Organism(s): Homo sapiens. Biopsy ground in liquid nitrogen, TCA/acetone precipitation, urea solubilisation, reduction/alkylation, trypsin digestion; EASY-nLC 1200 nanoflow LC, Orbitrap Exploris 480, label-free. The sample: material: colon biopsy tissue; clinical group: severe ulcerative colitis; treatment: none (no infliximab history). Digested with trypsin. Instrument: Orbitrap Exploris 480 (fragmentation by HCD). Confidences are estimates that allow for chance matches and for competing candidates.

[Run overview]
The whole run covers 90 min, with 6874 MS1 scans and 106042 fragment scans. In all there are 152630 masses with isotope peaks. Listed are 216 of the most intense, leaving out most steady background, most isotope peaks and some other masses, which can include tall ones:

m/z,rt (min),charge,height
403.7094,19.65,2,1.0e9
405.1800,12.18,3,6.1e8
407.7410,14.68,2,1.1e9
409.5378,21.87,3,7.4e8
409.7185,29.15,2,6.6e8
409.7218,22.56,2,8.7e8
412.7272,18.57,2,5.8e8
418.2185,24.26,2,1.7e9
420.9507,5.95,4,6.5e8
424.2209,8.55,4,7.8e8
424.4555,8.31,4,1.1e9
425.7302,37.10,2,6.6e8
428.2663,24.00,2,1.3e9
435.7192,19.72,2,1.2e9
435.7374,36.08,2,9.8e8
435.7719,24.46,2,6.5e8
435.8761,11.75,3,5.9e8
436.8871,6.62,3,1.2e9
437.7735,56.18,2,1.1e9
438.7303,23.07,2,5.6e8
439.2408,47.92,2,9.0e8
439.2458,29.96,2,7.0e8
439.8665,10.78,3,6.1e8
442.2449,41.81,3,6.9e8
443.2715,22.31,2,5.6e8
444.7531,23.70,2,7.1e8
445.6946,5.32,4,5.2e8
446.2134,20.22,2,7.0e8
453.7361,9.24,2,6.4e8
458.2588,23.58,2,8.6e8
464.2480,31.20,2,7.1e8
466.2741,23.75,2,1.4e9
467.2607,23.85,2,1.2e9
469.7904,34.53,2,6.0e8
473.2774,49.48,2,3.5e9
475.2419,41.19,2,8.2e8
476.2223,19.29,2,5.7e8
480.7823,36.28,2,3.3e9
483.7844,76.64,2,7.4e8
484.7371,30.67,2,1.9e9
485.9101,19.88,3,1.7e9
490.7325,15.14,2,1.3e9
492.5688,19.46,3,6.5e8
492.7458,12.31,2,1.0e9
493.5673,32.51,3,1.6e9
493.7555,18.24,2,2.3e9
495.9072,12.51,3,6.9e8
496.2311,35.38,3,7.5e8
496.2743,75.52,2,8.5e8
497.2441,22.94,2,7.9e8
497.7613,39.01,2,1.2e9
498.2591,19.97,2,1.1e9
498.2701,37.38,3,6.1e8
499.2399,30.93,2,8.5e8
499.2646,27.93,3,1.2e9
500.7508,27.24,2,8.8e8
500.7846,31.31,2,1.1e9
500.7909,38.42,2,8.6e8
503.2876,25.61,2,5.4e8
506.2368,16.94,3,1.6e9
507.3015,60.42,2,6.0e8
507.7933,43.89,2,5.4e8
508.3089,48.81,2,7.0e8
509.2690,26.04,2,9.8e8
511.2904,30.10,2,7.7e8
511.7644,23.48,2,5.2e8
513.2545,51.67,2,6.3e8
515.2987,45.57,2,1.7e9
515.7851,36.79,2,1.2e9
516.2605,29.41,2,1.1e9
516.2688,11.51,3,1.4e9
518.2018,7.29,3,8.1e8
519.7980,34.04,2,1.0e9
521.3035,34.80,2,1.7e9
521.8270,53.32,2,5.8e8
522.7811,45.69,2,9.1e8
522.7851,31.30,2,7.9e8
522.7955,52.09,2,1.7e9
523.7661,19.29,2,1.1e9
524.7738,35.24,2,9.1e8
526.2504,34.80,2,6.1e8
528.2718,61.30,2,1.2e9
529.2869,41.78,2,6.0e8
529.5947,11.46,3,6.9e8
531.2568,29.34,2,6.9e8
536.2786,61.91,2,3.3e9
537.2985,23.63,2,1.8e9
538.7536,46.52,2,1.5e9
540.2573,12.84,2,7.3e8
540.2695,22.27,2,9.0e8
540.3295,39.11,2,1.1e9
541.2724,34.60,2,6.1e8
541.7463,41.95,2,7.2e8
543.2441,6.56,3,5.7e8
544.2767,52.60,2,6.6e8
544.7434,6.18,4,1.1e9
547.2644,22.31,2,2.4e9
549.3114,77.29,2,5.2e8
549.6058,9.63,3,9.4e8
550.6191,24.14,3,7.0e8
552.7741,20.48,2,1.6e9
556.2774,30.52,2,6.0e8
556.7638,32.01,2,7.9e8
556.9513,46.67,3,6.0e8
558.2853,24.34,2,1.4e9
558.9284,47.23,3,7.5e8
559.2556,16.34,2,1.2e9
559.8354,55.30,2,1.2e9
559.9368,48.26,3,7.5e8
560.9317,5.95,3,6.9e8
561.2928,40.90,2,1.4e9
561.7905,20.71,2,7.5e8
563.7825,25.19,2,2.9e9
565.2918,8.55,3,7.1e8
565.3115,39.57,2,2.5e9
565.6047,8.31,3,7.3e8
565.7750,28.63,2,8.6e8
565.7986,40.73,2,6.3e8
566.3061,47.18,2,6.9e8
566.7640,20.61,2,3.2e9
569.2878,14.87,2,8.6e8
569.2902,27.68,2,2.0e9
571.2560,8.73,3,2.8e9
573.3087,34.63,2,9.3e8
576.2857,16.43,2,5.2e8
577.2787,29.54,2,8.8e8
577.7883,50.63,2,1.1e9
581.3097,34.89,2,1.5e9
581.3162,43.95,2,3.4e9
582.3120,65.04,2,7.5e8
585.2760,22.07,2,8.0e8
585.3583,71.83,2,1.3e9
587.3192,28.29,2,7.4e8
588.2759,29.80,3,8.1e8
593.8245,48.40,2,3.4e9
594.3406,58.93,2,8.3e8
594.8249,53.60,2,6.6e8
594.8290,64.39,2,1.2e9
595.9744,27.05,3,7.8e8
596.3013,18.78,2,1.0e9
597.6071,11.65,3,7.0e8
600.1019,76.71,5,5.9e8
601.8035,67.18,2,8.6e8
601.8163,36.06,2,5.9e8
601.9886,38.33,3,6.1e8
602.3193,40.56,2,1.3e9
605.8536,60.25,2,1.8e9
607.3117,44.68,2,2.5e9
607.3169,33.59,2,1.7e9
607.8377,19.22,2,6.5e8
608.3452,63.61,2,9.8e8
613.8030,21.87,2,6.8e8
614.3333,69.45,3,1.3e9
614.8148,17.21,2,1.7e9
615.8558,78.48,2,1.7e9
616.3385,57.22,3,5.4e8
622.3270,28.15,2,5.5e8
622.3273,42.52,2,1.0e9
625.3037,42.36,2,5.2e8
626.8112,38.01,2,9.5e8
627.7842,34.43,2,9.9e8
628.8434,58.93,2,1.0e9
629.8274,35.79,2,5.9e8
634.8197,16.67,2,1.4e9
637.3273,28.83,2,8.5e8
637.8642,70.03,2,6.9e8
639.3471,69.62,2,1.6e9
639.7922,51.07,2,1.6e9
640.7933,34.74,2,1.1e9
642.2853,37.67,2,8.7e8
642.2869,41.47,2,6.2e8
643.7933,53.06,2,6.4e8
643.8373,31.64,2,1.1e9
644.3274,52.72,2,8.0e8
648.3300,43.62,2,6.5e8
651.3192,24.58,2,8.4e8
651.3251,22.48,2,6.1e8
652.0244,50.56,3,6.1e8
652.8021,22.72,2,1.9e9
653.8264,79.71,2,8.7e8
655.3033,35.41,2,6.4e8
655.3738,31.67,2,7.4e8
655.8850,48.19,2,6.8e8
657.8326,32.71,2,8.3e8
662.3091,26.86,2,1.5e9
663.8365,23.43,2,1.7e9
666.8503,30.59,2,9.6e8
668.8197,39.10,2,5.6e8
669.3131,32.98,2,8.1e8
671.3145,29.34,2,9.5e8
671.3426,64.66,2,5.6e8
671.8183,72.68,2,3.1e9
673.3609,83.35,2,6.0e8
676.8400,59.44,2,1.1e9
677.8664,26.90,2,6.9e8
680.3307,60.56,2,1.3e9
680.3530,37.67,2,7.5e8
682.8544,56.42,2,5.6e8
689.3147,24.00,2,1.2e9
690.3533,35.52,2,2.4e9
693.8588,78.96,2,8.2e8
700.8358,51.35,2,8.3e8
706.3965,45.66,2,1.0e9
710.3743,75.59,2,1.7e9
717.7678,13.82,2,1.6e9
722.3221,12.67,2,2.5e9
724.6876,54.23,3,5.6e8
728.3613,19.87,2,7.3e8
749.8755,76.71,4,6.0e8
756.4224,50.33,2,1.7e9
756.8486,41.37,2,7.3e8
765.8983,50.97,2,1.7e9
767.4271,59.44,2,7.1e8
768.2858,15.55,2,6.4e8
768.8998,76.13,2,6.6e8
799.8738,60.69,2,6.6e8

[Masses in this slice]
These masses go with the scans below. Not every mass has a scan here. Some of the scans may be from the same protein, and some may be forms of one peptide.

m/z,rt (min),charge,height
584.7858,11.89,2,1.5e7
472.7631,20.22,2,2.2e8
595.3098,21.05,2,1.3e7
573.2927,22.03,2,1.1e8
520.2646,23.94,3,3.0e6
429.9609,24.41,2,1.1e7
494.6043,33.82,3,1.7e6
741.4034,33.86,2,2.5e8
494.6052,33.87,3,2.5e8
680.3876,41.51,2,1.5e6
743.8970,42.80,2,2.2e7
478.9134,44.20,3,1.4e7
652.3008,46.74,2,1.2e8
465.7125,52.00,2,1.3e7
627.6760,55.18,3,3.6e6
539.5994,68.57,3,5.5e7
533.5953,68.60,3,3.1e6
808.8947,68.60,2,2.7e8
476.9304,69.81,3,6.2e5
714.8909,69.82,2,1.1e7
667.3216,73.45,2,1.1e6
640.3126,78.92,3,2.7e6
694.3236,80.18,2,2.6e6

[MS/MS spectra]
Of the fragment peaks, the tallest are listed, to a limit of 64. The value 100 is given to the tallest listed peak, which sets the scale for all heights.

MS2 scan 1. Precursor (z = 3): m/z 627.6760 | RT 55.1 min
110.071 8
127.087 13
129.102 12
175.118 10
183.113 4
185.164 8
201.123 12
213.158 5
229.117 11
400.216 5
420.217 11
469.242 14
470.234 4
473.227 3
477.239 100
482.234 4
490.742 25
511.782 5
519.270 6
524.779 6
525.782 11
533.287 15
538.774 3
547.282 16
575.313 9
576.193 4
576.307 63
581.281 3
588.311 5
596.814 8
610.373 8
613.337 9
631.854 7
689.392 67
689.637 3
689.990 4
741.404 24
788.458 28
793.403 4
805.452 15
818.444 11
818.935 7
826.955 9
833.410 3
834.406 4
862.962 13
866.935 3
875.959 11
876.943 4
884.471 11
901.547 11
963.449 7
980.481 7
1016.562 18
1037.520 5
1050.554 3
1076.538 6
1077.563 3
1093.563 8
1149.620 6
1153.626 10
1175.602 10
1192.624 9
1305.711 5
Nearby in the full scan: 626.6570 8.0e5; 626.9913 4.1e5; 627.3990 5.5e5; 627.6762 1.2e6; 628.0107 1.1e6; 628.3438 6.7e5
Assignment: LDK[Carbamyl]SQIHDIVLVGGSTR
Probability correct: 0.90
Source protein: Heat shock cognate 71 kDa protein (HSPA8, P11142)
Labelled peaks: 175.12: y1+ +R; 420.22: y4+ +GST; 477.24: y5+ +G; 576.31: y6+ +V; 689.39: y7+ +L; 788.46: y8+ +V; 901.55: y9+ +I; 1016.56: y10+ +D; 1153.63: y11+ +H; 741.40: y14++ +SQI; 826.96: y15++ +K[Carbamyl]; 884.47: y16++ +D; 229.12: b2+ +LD; 400.22: b3+ +K[Carbamyl]; 980.48: b8+; 490.74: b8++; 1093.56: b9+ +I; 547.28: b9++; 1192.62: b10+ +V; 596.81: b10++; 1305.71: b11+ +L; 818.44: y15-NH3++; 875.96: y16-NH3++; 469.24: b4-H2O+; 963.45: b8-NH3+; 482.23: b8-NH3++; 1076.54: b9-NH3+; 538.77: b9-NH3++; 1175.60: b10-NH3+; 588.31: b10-NH3++; 201.12: a2+; 185.16: internal-IV-CO; 213.16: internal-IV; 110.07: immonium H

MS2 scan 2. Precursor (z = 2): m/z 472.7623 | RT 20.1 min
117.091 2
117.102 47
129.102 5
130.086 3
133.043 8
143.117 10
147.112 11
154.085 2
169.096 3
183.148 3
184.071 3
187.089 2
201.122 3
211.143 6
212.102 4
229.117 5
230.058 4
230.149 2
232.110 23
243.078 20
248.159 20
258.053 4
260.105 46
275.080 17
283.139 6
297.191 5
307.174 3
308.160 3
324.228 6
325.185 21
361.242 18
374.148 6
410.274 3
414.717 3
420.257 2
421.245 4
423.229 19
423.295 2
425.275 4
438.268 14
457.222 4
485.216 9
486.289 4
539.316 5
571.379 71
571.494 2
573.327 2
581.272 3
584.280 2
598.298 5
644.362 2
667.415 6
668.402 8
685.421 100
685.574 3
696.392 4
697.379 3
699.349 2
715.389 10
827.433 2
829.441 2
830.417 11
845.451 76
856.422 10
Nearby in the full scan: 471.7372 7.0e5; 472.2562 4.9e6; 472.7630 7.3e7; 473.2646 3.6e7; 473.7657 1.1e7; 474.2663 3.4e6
Assignment: VC[Carbamidomethyl]NPIITK
Probability correct: 0.99
Source protein: Heat shock cognate 71 kDa protein (HSPA8, P11142)
Labelled peaks: 147.11: y1+ +K; 248.16: y2+ +T; 361.24: y3+ +I; 571.38: y5+ +PI; 685.42: y6+ +N; 845.45: y7+ +C[Carbamidomethyl]; 423.23: y7++; 260.11: b2+ +VC[Carbamidomethyl]; 374.15: b3+ +N; 584.28: b5+ +PI; 129.10: y1-H2O+; 130.09: y1-NH3+; 230.15: y2-H2O+; 667.42: y6-H2O+; 827.43: y7-H2O+; 414.72: y7-NH3++; 232.11: a2+; 183.15: internal-PI-CO; 211.14: internal-PI; 212.10: internal-NP; 275.08: internal-C[Carbamidomethyl]N; 324.23: internal-PII; 325.19: internal-NPI; 425.28: internal-PIIT; 438.27: internal-NPII; 485.22: internal-C[Carbamidomethyl]NPI; 133.04: immonium C(cam)

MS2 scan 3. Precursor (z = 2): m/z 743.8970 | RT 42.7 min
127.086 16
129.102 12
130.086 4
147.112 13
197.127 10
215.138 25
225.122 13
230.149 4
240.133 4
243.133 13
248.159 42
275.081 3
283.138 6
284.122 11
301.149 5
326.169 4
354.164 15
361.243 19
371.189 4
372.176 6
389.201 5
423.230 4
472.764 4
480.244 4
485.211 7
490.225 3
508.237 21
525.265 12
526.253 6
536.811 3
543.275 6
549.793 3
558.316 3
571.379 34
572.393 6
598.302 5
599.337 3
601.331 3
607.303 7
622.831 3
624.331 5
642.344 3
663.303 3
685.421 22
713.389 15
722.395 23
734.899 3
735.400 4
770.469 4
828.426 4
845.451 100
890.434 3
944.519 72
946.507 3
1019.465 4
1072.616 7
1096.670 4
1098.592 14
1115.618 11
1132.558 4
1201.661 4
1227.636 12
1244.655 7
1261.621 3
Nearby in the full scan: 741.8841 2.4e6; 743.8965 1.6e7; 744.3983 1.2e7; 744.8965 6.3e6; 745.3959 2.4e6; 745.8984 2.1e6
Compared with scan 2, this peptide measures about 542.27 Da heavier. Recurring here: scan 2's y1+, y2+, y3+, y5+, y6+, y7+ and y7++.
Assignment: ELEK[Carbamyl]VC[Carbamidomethyl]NPIITK
Probability correct: 0.90
Source protein: Heat shock cognate 71 kDa protein (HSPA8, P11142)
Labelled peaks: 147.11: y1+ +K; 248.16: y2+ +T; 361.24: y3+ +I; 571.38: y5+ +PI; 685.42: y6+ +N; 845.45: y7+ +C[Carbamidomethyl]; 423.23: y7++; 944.52: y8+ +V; 472.76: y8++; 1115.62: y9+ +K[Carbamyl]; 558.32: y9++; 1244.66: y10+ +E; 622.83: y10++; 243.13: b2+ +EL; 372.18: b3+ +E; 543.28: b4+ +K[Carbamyl]; 642.34: b5+ +V; 129.10: y1-H2O+; 130.09: y1-NH3+; 230.15: y2-H2O+; 828.43: y7-NH3+; 1098.59: y9-NH3+; 1227.64: y10-NH3+; 225.12: b2-H2O+; 354.16: b3-H2O+; 525.27: b4-H2O+; 526.25: b4-NH3+; 624.33: b5-H2O+; 215.14: a2+; 734.90: parent-H2O++; 275.08: internal-C[Carbamidomethyl]N; 283.14: internal-EK[Carbamyl]-H2O; 301.15: internal-EK[Carbamyl]; 735.40: parent-H2O++ iso1

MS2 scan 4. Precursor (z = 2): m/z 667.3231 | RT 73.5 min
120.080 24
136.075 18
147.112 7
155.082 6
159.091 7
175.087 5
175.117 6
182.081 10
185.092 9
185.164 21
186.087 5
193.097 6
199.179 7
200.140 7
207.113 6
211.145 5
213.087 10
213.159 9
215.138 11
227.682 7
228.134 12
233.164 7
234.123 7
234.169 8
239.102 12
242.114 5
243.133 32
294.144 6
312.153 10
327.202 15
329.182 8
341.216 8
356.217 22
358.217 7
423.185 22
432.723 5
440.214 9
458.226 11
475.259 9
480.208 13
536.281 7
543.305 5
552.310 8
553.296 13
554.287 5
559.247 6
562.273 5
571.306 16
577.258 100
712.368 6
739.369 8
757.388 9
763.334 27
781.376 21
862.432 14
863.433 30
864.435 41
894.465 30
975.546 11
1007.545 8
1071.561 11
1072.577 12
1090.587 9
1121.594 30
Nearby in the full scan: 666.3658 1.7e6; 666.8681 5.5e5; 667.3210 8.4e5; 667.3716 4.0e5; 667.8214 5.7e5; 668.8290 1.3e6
Assignment: ETVQLWPGPSGY
Probability correct: 0.99
Source protein: Sialidase-1 (NEU1, Q99519)
Labelled peaks: 182.08: y1+ +Y; 239.10: y2+ +G; 423.19: y4+ +PS; 480.21: y5+ +G; 577.26: y6+ +P; 763.33: y7+ +W; 458.23: b4+; 571.31: b5+ +L; 757.39: b6+ +W; 559.25: y6-H2O+; 213.09: b2-H2O+; 312.15: b3-H2O+; 440.21: b4-H2O+; 553.30: b5-H2O+; 554.29: b5-NH3+; 739.37: b6-H2O+; 242.11: internal-GPS; 329.18: internal-TVQ; 341.22: internal-VQL; 136.08: immonium Y; 159.09: immonium W

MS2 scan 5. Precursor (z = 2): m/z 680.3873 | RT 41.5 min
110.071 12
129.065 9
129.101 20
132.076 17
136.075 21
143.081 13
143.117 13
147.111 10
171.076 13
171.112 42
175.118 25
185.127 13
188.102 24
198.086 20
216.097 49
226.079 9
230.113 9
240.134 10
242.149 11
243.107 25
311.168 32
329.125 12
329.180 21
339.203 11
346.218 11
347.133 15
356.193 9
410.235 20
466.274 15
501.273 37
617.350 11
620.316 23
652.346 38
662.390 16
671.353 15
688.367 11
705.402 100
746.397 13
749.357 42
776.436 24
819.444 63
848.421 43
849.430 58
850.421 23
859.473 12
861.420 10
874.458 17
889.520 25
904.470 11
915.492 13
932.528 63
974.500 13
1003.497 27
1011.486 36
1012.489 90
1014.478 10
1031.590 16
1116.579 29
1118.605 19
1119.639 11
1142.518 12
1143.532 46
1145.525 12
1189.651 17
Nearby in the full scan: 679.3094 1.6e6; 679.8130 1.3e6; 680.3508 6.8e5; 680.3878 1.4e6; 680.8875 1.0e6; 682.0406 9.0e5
Assignment: VAASVLNPYVK[Carbamyl]R
Probability correct: 0.90
Source protein: ATP synthase peripheral stalk subunit OSCP, mitochondrial (ATP5PO, P48047)
Labelled peaks: 175.12: y1+ +R; 346.22: y2+ +K[Carbamyl]; 705.40: y5+ +PYV; 819.44: y6+ +N; 932.53: y7+ +L; 1031.59: y8+ +V; 171.11: b2+ +VA; 242.15: b3+ +A; 329.18: b4+ +S; 915.49: b9+; 311.17: b4-H2O+; 143.12: a2+; 230.11: internal-AAS; 136.08: immonium Y

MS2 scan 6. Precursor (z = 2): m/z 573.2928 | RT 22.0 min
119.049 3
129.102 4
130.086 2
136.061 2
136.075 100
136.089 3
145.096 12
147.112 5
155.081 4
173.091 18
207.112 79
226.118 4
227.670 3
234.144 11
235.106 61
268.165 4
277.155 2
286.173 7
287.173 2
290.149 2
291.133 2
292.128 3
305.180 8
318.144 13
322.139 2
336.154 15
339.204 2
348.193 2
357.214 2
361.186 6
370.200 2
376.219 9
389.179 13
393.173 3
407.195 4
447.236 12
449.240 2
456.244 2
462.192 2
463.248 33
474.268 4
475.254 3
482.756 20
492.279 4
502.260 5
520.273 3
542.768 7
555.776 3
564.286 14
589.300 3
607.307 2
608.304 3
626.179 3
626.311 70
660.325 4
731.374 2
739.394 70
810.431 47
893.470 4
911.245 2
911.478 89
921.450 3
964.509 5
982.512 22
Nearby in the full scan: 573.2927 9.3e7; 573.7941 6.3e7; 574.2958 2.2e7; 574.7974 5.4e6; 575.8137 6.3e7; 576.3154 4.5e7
Assignment: YATALYSAASK
Probability correct: 0.99
Source protein: ATP synthase peripheral stalk subunit OSCP, mitochondrial (ATP5PO, P48047)
Labelled peaks: 147.11: y1+ +K; 234.14: y2+ +S; 305.18: y3+ +A; 376.22: y4+ +A; 463.25: y5+ +S; 626.31: y6+ +Y; 739.39: y7+ +L; 370.20: y7++; 810.43: y8+ +A; 911.48: y9+ +T; 456.24: y9++; 982.51: y10+ +A; 235.11: b2+ +YA; 336.15: b3+ +T; 407.20: b4+ +A; 520.27: b5+ +L; 129.10: y1-H2O+; 130.09: y1-NH3+; 287.17: y3-H2O+; 608.30: y6-H2O+; 893.47: y9-H2O+; 447.24: y9-H2O++; 964.51: y10-H2O+; 482.76: y10-H2O++; 318.14: b3-H2O+; 389.18: b4-H2O+; 502.26: b5-H2O+; 207.11: a2+; 492.28: a5+; 564.29: parent-H2O++; 145.10: internal-AT-CO; 155.08: internal-AT-H2O; 173.09: internal-AT; 268.17: internal-TAL-H2O; 277.16: internal-LY; 286.17: internal-TAL; 322.14: internal-YSA; 357.21: internal-ATAL; 393.17: internal-YSAA; 449.24: internal-TALY; 136.08: immonium Y

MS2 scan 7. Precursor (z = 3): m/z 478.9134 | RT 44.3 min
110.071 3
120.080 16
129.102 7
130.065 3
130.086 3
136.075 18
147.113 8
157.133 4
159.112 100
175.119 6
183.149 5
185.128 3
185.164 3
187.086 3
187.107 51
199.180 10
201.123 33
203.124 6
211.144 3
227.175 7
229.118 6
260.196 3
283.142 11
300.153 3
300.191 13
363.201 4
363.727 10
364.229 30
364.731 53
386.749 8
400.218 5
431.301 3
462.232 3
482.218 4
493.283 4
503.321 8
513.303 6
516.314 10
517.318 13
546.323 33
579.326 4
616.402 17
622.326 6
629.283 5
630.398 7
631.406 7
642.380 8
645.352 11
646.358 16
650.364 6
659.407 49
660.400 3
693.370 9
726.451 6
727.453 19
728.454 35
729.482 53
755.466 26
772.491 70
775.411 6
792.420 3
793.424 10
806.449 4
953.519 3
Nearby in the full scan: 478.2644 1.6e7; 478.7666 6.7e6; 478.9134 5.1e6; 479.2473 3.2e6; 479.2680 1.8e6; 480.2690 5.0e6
Assignment: MVNHFIAEFK[Carbamyl]R
Probability correct: 0.40
Source protein: Heat shock cognate 71 kDa protein (HSPA8, P11142), if the peptide is right
Labelled peaks: 175.12: y1+ +R; 493.28: y3+ +FK[Carbamyl]; 622.33: y4+ +E; 693.37: y5+ +A; 806.45: y6+ +I; 953.52: y7+ +F; 482.22: b4+; 629.28: b5+ +F; 203.12: a2+; 110.07: immonium H; 120.08: immonium F

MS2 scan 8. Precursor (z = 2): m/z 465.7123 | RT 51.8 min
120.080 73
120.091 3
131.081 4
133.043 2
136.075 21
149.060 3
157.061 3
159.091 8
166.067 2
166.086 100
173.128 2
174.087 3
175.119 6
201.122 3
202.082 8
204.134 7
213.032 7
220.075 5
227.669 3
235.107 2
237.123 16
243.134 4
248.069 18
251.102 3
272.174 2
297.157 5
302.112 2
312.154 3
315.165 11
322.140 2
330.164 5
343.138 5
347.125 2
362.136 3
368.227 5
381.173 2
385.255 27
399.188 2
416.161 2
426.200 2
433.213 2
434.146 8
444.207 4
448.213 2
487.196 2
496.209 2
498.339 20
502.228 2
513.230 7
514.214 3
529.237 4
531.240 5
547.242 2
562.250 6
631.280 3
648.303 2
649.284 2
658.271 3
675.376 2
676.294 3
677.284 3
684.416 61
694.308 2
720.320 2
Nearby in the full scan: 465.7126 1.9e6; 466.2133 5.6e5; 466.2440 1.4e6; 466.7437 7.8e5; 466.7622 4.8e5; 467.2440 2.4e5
Assignment: NSLESYAF
Probability correct: 0.99
Source protein: Heat shock cognate 71 kDa protein (HSPA8, P11142)
Labelled peaks: 166.09: y1+ +F; 237.12: y2+ +A; 202.08: b2+ +NS; 315.17: b3+ +L; 444.21: b4+ +E; 531.24: b5+ +S; 694.31: b6+ +Y; 297.16: b3-H2O+; 426.20: b4-H2O+; 513.23: b5-H2O+; 514.21: b5-NH3+; 676.29: b6-H2O+; 174.09: a2+; 173.13: internal-SL-CO; 201.12: internal-SL; 235.11: internal-YA; 243.13: internal-LE; 251.10: internal-SY; 312.15: internal-SLE-H2O; 322.14: internal-SYA; 330.16: internal-SLE; 120.08: immonium F; 136.08: immonium Y

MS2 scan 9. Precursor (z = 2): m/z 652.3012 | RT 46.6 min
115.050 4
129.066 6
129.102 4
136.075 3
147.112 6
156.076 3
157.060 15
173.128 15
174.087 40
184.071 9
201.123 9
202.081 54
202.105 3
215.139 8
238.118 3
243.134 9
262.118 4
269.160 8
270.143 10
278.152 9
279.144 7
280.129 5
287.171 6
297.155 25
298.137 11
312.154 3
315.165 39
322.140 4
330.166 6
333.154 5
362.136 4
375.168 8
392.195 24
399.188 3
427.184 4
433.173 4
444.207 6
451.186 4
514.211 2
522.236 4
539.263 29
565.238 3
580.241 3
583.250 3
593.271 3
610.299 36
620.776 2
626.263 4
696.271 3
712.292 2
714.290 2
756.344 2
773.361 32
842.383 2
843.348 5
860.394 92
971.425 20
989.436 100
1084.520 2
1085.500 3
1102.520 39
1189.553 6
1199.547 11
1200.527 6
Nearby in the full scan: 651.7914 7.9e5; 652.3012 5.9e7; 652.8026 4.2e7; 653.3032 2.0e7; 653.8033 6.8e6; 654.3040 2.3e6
Against scan 8, the neutral mass is about 373.18 Da heavier. Shared peaks include that scan's b2+, b3+ and b4+. Moved by the same mass: that scan's y1+ to 539.26 (y4+ here), y2+ to 610.30 (y5+ here).
Assignment: NSLESYAFNMK
Probability correct: 0.99
Source protein: Heat shock cognate 71 kDa protein (HSPA8, P11142)
Labelled peaks: 147.11: y1+ +K; 278.15: y2+ +M; 392.20: y3+ +N; 539.26: y4+ +F; 610.30: y5+ +A; 773.36: y6+ +Y; 860.39: y7+ +S; 989.44: y8+ +E; 1102.52: y9+ +L; 1189.55: y10+ +S; 202.08: b2+ +NS; 315.17: b3+ +L; 444.21: b4+ +E; 129.10: y1-H2O+; 375.17: y3-NH3+; 522.24: y4-NH3+; 593.27: y5-NH3+; 842.38: y7-H2O+; 971.43: y8-H2O+; 1085.50: y9-NH3+; 184.07: b2-H2O+; 297.16: b3-H2O+; 298.14: b3-NH3+; 427.18: b4-NH3+; 514.21: b5-NH3+; 174.09: a2+; 287.17: a3+; 173.13: internal-SL-CO; 201.12: internal-SL; 215.14: internal-LE-CO; 243.13: internal-LE; 262.12: internal-FN; 312.15: internal-SLE-H2O; 322.14: internal-SYA; 330.17: internal-SLE; 333.15: internal-AFN; 136.08: immonium Y

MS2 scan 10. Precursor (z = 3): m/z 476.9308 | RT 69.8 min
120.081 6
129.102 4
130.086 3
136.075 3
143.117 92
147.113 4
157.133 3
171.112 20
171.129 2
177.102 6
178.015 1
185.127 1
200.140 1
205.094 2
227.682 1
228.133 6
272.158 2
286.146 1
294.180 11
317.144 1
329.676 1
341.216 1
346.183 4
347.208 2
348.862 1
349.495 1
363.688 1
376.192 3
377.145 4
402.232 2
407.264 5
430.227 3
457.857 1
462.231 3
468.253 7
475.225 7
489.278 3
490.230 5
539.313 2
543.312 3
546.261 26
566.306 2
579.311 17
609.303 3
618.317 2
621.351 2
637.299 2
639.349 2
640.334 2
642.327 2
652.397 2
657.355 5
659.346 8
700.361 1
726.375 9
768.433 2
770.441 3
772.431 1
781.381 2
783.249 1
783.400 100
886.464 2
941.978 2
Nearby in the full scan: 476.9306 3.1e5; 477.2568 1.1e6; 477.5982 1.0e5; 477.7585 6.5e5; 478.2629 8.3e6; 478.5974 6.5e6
Assignment: TTNLINLLAENGR
Probability correct: 0.99
Source protein: ATP synthase peripheral stalk subunit OSCP, mitochondrial (ATP5PO, P48047)
Labelled peaks: 346.18: y3+ +NGR; 475.23: y4+ +E; 546.26: y5+ +A; 659.35: y6+ +L; 772.43: y7+ +L; 886.46: y8+ +N; 317.14: b3+ +TTN; 430.23: b4+ +L; 543.31: b5+ +I; 657.36: b6+ +N; 770.44: b7+ +L; 639.35: b6-H2O+; 640.33: b6-NH3+; 402.23: a4+

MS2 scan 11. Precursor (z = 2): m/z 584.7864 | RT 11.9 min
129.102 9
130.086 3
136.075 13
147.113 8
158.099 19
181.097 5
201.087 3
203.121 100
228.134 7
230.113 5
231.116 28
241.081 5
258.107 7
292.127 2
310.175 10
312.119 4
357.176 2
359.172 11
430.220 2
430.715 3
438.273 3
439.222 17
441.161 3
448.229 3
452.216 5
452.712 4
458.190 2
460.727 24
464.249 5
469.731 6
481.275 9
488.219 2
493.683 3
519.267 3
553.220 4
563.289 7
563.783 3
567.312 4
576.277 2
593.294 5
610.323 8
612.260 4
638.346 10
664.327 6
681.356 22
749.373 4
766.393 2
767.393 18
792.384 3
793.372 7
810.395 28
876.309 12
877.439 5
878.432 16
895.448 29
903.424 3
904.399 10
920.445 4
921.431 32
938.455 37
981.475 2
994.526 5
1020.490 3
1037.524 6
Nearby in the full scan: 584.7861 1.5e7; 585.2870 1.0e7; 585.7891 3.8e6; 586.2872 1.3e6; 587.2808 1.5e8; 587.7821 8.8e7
Assignment: MVQEAEK[Carbamyl]YK
Probability correct: 0.90
Source protein: Heat shock cognate 71 kDa protein (HSPA8, P11142) (or a close relative)
Labelled peaks: 147.11: y1+ +K; 310.18: y2+ +Y; 481.28: y3+ +K[Carbamyl]; 610.32: y4+ +E; 681.36: y5+ +A; 810.40: y6+ +E; 938.46: y7+ +Q; 469.73: y7++; 1037.52: y8+ +V; 519.27: y8++; 231.12: b2+ +MV; 359.17: b3+ +Q; 488.22: b4+ +E; 129.10: y1-H2O+; 130.09: y1-NH3+; 464.25: y3-NH3+; 593.29: y4-NH3+; 664.33: y5-NH3+; 792.38: y6-H2O+; 793.37: y6-NH3+; 920.45: y7-H2O+; 921.43: y7-NH3+; 460.73: y7-H2O++; 1020.49: y8-NH3+; 203.12: a2+; 576.28: parent-NH3++; 201.09: internal-EA; 228.13: internal-VQ; 230.11: internal-QE-CO; 258.11: internal-QE; 357.18: internal-VQE; 458.19: internal-QEAE; 136.08: immonium Y

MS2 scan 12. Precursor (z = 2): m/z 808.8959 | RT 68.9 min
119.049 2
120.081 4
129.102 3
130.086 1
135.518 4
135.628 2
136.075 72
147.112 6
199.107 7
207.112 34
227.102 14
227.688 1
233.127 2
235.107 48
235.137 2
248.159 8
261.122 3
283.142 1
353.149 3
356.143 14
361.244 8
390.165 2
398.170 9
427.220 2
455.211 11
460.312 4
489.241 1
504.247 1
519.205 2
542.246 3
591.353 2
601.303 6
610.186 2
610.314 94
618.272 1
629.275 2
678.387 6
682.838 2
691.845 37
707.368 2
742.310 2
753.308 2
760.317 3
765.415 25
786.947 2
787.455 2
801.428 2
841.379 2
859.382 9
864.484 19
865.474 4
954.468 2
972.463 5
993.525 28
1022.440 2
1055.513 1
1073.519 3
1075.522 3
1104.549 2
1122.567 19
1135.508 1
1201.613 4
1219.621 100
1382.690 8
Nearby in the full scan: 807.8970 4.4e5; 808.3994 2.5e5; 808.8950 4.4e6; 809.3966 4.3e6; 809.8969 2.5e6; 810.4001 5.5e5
Assignment: SFYPEEVSSMVLTK
Probability correct: 0.99
Source protein: Heat shock cognate 71 kDa protein (HSPA8, P11142)
Labelled peaks: 147.11: y1+ +K; 248.16: y2+ +T; 361.24: y3+ +L; 460.31: y4+ +V; 591.35: y5+ +M; 678.39: y6+ +S; 765.42: y7+ +S; 864.48: y8+ +V; 993.53: y9+ +E; 1122.57: y10+ +E; 1219.62: y11+ +P; 610.31: y11++; 1382.69: y12+ +Y; 691.85: y12++; 235.11: b2+ +SF; 398.17: b3+ +Y; 753.31: b6+ +PEE; 129.10: y1-H2O+; 130.09: y1-NH3+; 1104.55: y10-H2O+; 1201.61: y11-H2O+; 601.30: y11-H2O++; 682.84: y12-H2O++; 207.11: a2+; 199.11: internal-PE-CO; 227.10: internal-PE; 233.13: internal-YP-CO; 261.12: internal-YP; 356.14: internal-PEE; 390.17: internal-YPE; 455.21: internal-PEEV; 519.21: internal-YPEE; 542.25: internal-PEEVS; 629.28: internal-PEEVSS; 120.08: immonium F; 136.08: immonium Y

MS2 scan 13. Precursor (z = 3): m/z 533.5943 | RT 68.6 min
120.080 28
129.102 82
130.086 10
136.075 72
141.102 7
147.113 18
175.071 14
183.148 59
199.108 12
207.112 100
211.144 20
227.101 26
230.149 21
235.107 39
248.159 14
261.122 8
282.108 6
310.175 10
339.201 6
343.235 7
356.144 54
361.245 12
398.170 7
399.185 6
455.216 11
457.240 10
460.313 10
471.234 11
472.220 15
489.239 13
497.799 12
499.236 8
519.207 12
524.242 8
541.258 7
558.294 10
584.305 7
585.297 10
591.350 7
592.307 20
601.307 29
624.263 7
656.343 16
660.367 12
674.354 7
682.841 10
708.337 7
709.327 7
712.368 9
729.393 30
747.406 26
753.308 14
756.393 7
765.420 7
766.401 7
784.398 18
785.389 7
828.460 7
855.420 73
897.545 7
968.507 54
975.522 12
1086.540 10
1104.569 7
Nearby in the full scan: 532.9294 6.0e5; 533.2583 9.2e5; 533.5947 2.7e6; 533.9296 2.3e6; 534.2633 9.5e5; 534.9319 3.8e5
Relative to scan 12, this peptide measures about 18.02 Da lighter. The peaks in common include scan 12's b2+, b3+, b6+, y1+, y2+, y3+, y4+ and y5+. Moved by the same mass, divided by the ion's charge: scan 12's y6+ to 660.37, y7+ to 747.41, y9+ to 975.52, y10+ to 1104.57, y11++ to 601.31.
Assignment: SFYPEEVSS[Dehydrated]MVLTK
Probability correct: 0.85
Alternative assignments: SFYPEEVS[Dehydrated]SMVLTK, 0.05
Too few site-determining ions to place the modification firmly.
Source protein: Heat shock cognate 71 kDa protein (HSPA8, P11142)
Labelled peaks, taking the likeliest candidate: 147.11: y1+ +K; 248.16: y2+ +T; 361.25: y3+ +L; 460.31: y4+ +V; 591.35: y5+ +M; 660.37: y6+ +S[Dehydrated]; 747.41: y7+ +S; 975.52: y9+ +EV; 1104.57: y10+ +E; 601.31: y11++ +P; 682.84: y12++ +Y; 235.11: b2+ +SF; 398.17: b3+ +Y; 624.26: b5+ +PE; 753.31: b6+ +E; 129.10: y1-H2O+; 130.09: y1-NH3+; 230.15: y2-H2O+; 343.24: y3-H2O+; 729.39: y7-H2O+; 828.46: y8-H2O+; 1086.54: y10-H2O+; 592.31: y11-H2O++; 207.11: a2+; 199.11: internal-PE-CO; 227.10: internal-PE; 261.12: internal-YP; 356.14: internal-PEE; 455.22: internal-PEEV; 519.21: internal-YPEE; 120.08: immonium F; 136.08: immonium Y

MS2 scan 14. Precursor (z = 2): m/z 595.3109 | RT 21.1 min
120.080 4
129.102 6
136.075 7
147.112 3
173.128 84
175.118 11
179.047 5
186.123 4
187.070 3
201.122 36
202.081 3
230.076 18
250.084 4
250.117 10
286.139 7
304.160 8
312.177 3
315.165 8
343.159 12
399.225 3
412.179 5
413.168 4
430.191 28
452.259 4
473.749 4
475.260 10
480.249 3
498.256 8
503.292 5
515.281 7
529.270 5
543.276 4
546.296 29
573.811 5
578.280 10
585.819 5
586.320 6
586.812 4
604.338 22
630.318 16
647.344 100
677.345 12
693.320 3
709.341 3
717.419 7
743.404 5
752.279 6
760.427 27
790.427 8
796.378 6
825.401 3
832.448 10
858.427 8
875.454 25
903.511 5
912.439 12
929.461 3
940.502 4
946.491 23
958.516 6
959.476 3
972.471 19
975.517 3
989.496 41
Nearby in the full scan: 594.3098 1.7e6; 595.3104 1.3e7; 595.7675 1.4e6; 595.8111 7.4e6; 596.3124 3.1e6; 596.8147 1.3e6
Assignment: SLNDITAK[Carbamyl]ER
Probability correct: 0.90
Source protein: ATP synthase peripheral stalk subunit OSCP, mitochondrial (ATP5PO, P48047)
Labelled peaks: 175.12: y1+ +R; 304.16: y2+ +E; 475.26: y3+ +K[Carbamyl]; 546.30: y4+ +A; 647.34: y5+ +T; 760.43: y6+ +I; 875.45: y7+ +D; 989.50: y8+ +N; 201.12: b2+ +SL; 315.17: b3+ +N; 430.19: b4+ +D; 543.28: b5+ +I; 529.27: y4-NH3+; 630.32: y5-NH3+; 743.40: y6-NH3+; 858.43: y7-NH3+; 972.47: y8-NH3+; 412.18: b4-H2O+; 413.17: b4-NH3+; 173.13: a2+; 515.28: a5+; 202.08: internal-ND-CO; 230.08: internal-ND; 343.16: internal-LND

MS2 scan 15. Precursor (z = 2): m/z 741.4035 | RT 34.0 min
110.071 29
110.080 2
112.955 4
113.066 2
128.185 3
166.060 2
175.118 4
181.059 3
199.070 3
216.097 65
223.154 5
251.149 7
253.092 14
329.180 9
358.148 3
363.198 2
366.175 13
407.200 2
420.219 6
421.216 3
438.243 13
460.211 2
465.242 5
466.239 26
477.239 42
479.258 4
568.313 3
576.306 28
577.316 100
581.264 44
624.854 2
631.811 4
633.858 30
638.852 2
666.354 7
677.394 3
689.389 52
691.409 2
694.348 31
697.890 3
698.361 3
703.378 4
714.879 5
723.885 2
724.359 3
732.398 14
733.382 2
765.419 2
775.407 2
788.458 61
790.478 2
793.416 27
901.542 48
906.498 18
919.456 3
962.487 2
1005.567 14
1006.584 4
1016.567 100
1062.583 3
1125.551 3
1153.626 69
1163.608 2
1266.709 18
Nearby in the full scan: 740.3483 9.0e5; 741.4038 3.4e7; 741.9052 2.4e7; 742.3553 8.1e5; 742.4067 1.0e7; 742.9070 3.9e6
Compared with scan 1, the neutral mass is about 399.21 Da lighter. The peaks in common include that scan's y4+, y5+, y6+, y7+, y8+, y9+, y10+ and y11+. Shifted by that mass: scan 1's b8+ to 581.26 (b5+ here), b9+ to 694.35 (b6+ here), b10+ to 793.42 (b7+ here), b11+ to 906.50 (b8+ here).
Assignment: SQIHDIVLVGGSTR
Probability correct: 0.99
Source protein: Heat shock cognate 71 kDa protein (HSPA8, P11142)
Labelled peaks: 175.12: y1+ +R; 363.20: y3+ +ST; 420.22: y4+ +G; 477.24: y5+ +G; 576.31: y6+ +V; 689.39: y7+ +L; 788.46: y8+ +V; 901.54: y9+ +I; 1016.57: y10+ +D; 1153.63: y11+ +H; 577.32: y11++; 1266.71: y12+ +I; 633.86: y12++; 697.89: y13++ +Q; 216.10: b2+ +SQ; 329.18: b3+ +I; 466.24: b4+ +H; 581.26: b5+ +D; 694.35: b6+ +I; 793.42: b7+ +V; 906.50: b8+ +L; 1005.57: b9+ +V; 1062.58: b10+ +G; 460.21: y5-NH3+; 568.31: y11-H2O++; 624.85: y12-H2O++; 199.07: b2-NH3+; 775.41: b7-H2O+; 438.24: a4+; 666.35: a6+; 765.42: a7+; 732.40: parent-H2O++; 223.15: internal-IH-CO; 251.15: internal-IH; 253.09: internal-HD; 366.18: internal-IHD; 465.24: internal-HDIV; 479.26: internal-IHDI; 110.07: immonium H

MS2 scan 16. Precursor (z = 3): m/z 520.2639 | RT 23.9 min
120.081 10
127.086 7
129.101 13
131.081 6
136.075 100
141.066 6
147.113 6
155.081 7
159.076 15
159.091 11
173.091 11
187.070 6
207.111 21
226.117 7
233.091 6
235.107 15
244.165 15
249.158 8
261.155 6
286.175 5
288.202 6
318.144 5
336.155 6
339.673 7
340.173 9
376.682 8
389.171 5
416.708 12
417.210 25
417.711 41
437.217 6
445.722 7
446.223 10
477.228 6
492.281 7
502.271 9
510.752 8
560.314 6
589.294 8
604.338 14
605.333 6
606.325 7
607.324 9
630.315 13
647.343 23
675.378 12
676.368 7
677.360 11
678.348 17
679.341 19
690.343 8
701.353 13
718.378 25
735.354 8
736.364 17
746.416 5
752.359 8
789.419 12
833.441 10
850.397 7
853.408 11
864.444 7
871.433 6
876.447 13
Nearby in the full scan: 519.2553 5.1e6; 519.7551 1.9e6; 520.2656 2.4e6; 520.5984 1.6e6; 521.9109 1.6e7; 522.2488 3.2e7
Relative to scan 6, the neutral mass is about 413.20 Da heavier. The peaks in common include that scan's b2+, b3+ and y1+. Shifted by that mass: scan 6's y2+ to 647.34 (y5+ here), y3+ to 718.38 (y6+ here), y4+ to 789.42 (y7+ here), y5+ to 876.45 (y8+ here).
Assignment: YATALYSAASK[Carbamyl]QNK
Probability correct: 0.90
Source protein: ATP synthase peripheral stalk subunit OSCP, mitochondrial (ATP5PO, P48047)
Labelled peaks: 147.11: y1+ +K; 261.16: y2+ +N; 131.08: y2++; 560.31: y4+ +K[Carbamyl]Q; 647.34: y5+ +S; 718.38: y6+ +A; 789.42: y7+ +A; 876.45: y8+ +S; 235.11: b2+ +YA; 336.16: b3+ +T; 129.10: y1-H2O+; 630.32: y5-NH3+; 701.35: y6-NH3+; 318.14: b3-H2O+; 502.27: b5-H2O+; 752.36: b7-H2O+; 207.11: a2+; 286.18: internal-TAL; 136.08: immonium Y

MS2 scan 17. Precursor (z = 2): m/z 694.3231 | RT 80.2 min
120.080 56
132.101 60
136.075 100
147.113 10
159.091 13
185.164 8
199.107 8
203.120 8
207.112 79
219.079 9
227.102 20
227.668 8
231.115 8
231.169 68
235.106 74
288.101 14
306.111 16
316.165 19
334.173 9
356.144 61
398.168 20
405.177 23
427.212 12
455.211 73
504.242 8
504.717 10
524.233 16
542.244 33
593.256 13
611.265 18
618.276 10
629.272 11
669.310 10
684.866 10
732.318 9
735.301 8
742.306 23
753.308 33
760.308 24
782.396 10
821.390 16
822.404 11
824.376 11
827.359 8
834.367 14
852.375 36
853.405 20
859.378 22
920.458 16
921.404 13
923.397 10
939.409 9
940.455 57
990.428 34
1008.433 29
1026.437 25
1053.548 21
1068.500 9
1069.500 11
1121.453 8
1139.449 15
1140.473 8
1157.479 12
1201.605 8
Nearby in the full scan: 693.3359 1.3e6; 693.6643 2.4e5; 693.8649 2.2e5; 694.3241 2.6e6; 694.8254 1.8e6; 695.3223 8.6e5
Against scan 12, this peptide measures about 229.15 Da lighter. Shared peaks include scan 12's b2+, b3+ and b6+. Shifted by that mass: scan 12's y3+ to 132.10 (y1+ here), y4+ to 231.17 (y2+ here).
Assignment: SFYPEEVSSMVL
Probability correct: 0.99
Source protein: Heat shock cognate 71 kDa protein (HSPA8, P11142)
Labelled peaks: 132.10: y1+ +L; 231.17: y2+ +V; 235.11: b2+ +SF; 398.17: b3+ +Y; 753.31: b6+ +PEE; 852.38: b7+ +V; 939.41: b8+ +S; 1026.44: b9+ +S; 1157.48: b10+ +M; 735.30: b6-H2O+; 834.37: b7-H2O+; 921.40: b8-H2O+; 1008.43: b9-H2O+; 207.11: a2+; 824.38: a7+; 199.11: internal-PE-CO; 203.12: internal-MV-CO; 219.08: internal-SM; 227.10: internal-PE; 231.12: internal-MV; 288.10: internal-SSM-H2O; 306.11: internal-SSM; 356.14: internal-PEE; 405.18: internal-VSSM; 455.21: internal-PEEV; 542.24: internal-PEEVS; 629.27: internal-PEEVSS; 120.08: immonium F; 136.08: immonium Y

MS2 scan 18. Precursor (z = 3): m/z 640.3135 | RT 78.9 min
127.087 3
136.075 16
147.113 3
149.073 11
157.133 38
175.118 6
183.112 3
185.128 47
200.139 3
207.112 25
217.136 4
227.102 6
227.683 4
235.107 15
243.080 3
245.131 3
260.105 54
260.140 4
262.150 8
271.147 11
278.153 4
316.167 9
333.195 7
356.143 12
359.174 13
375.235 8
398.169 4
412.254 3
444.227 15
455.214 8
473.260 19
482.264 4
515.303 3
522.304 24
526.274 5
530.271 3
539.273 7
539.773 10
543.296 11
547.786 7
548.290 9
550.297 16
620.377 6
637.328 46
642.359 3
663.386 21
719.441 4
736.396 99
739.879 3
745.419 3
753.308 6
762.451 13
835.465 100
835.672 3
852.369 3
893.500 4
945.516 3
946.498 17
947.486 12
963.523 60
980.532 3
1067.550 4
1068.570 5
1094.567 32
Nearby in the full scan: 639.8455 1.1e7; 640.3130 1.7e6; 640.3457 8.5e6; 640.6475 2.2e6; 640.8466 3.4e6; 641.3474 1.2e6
Relative to scan 12, this peptide measures about 302.14 Da heavier. The peaks in common include that scan's b2+, b3+, b6+ and y1+. Shifted by that mass: that scan's y2+ to 550.30 (y4+ here), y3+ to 663.39 (y5+ here), y4+ to 762.45 (y6+ here), y5+ to 893.50 (y7+ here), y6+ to 980.53 (y8+ here).
Assignment: SFYPEEVSSMVLTK[Carbamyl]MK
Probability correct: 0.70
Alternative assignments: SFYPEEVSSMVLTKMK[Carbamyl], 0.05
Too few site-determining ions to place the modification firmly.
Source protein: Heat shock cognate 71 kDa protein (HSPA8, P11142), if the peptide is right
Labelled peaks, taking the likeliest candidate: 147.11: y1+ +K; 278.15: y2+ +M; 550.30: y4+ +TK[Carbamyl]; 663.39: y5+ +L; 762.45: y6+ +V; 893.50: y7+ +M; 980.53: y8+ +S; 1067.55: y9+ +S; 235.11: b2+ +SF; 398.17: b3+ +Y; 753.31: b6+ +PEE; 852.37: b7+ +V; 260.14: y2-H2O+; 745.42: y6-NH3+; 207.11: a2+; 136.08: immonium Y

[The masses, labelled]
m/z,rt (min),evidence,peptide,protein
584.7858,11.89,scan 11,MVQEAEK[Carbamyl]YK,HSPA8 (or a close relative)
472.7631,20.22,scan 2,VC[Carbamidomethyl]NPIITK,HSPA8
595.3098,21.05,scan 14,SLNDITAK[Carbamyl]ER,ATP5PO
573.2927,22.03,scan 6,YATALYSAASK,ATP5PO
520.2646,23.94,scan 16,YATALYSAASK[Carbamyl]QNK,ATP5PO
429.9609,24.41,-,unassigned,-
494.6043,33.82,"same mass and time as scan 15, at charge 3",SQIHDIVLVGGSTR,HSPA8
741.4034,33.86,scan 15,SQIHDIVLVGGSTR,HSPA8
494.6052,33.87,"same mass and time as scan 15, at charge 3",SQIHDIVLVGGSTR,HSPA8
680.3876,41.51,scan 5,VAASVLNPYVK[Carbamyl]R,ATP5PO
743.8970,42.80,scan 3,ELEK[Carbamyl]VC[Carbamidomethyl]NPIITK,HSPA8
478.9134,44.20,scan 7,MVNHFIAEFK[Carbamyl]R (only a guess),"HSPA8, if the peptide is right"
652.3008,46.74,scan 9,NSLESYAFNMK,HSPA8
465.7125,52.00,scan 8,NSLESYAF,HSPA8
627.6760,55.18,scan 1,LDK[Carbamyl]SQIHDIVLVGGSTR,HSPA8
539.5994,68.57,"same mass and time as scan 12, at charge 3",SFYPEEVSSMVLTK,HSPA8
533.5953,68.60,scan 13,SFYPEEVSS[Dehydrated]MVLTK (site uncertain),HSPA8
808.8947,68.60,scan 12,SFYPEEVSSMVLTK,HSPA8
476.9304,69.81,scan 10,TTNLINLLAENGR,ATP5PO
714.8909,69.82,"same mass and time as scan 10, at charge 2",TTNLINLLAENGR,ATP5PO
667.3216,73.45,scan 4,ETVQLWPGPSGY,NEU1
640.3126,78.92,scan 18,SFYPEEVSSMVLTK[Carbamyl]MK (uncertain),"HSPA8, if the peptide is right"
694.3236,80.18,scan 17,SFYPEEVSSMVL,HSPA8

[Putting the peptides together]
- Scans 1, 2, 3, 8, 9, 11, 12, 13, 15 and 17: 9 peptides of Heat shock cognate 71 kDa protein (HSPA8, P11142). These scans cover residues 113-126, 326-342, 518-526, 540-550 and 598-609 of its 646 residues. 1 of the peptides could also come from a close relative. Scans 7 and 18 may belong here too.
- Scans 5, 6, 10, 14 and 16: 5 peptides of ATP synthase peripheral stalk subunit OSCP, mitochondrial (ATP5PO, P48047). These scans cover residues 41-54, 74-85, 91-100 and 105-117 of its 213 residues.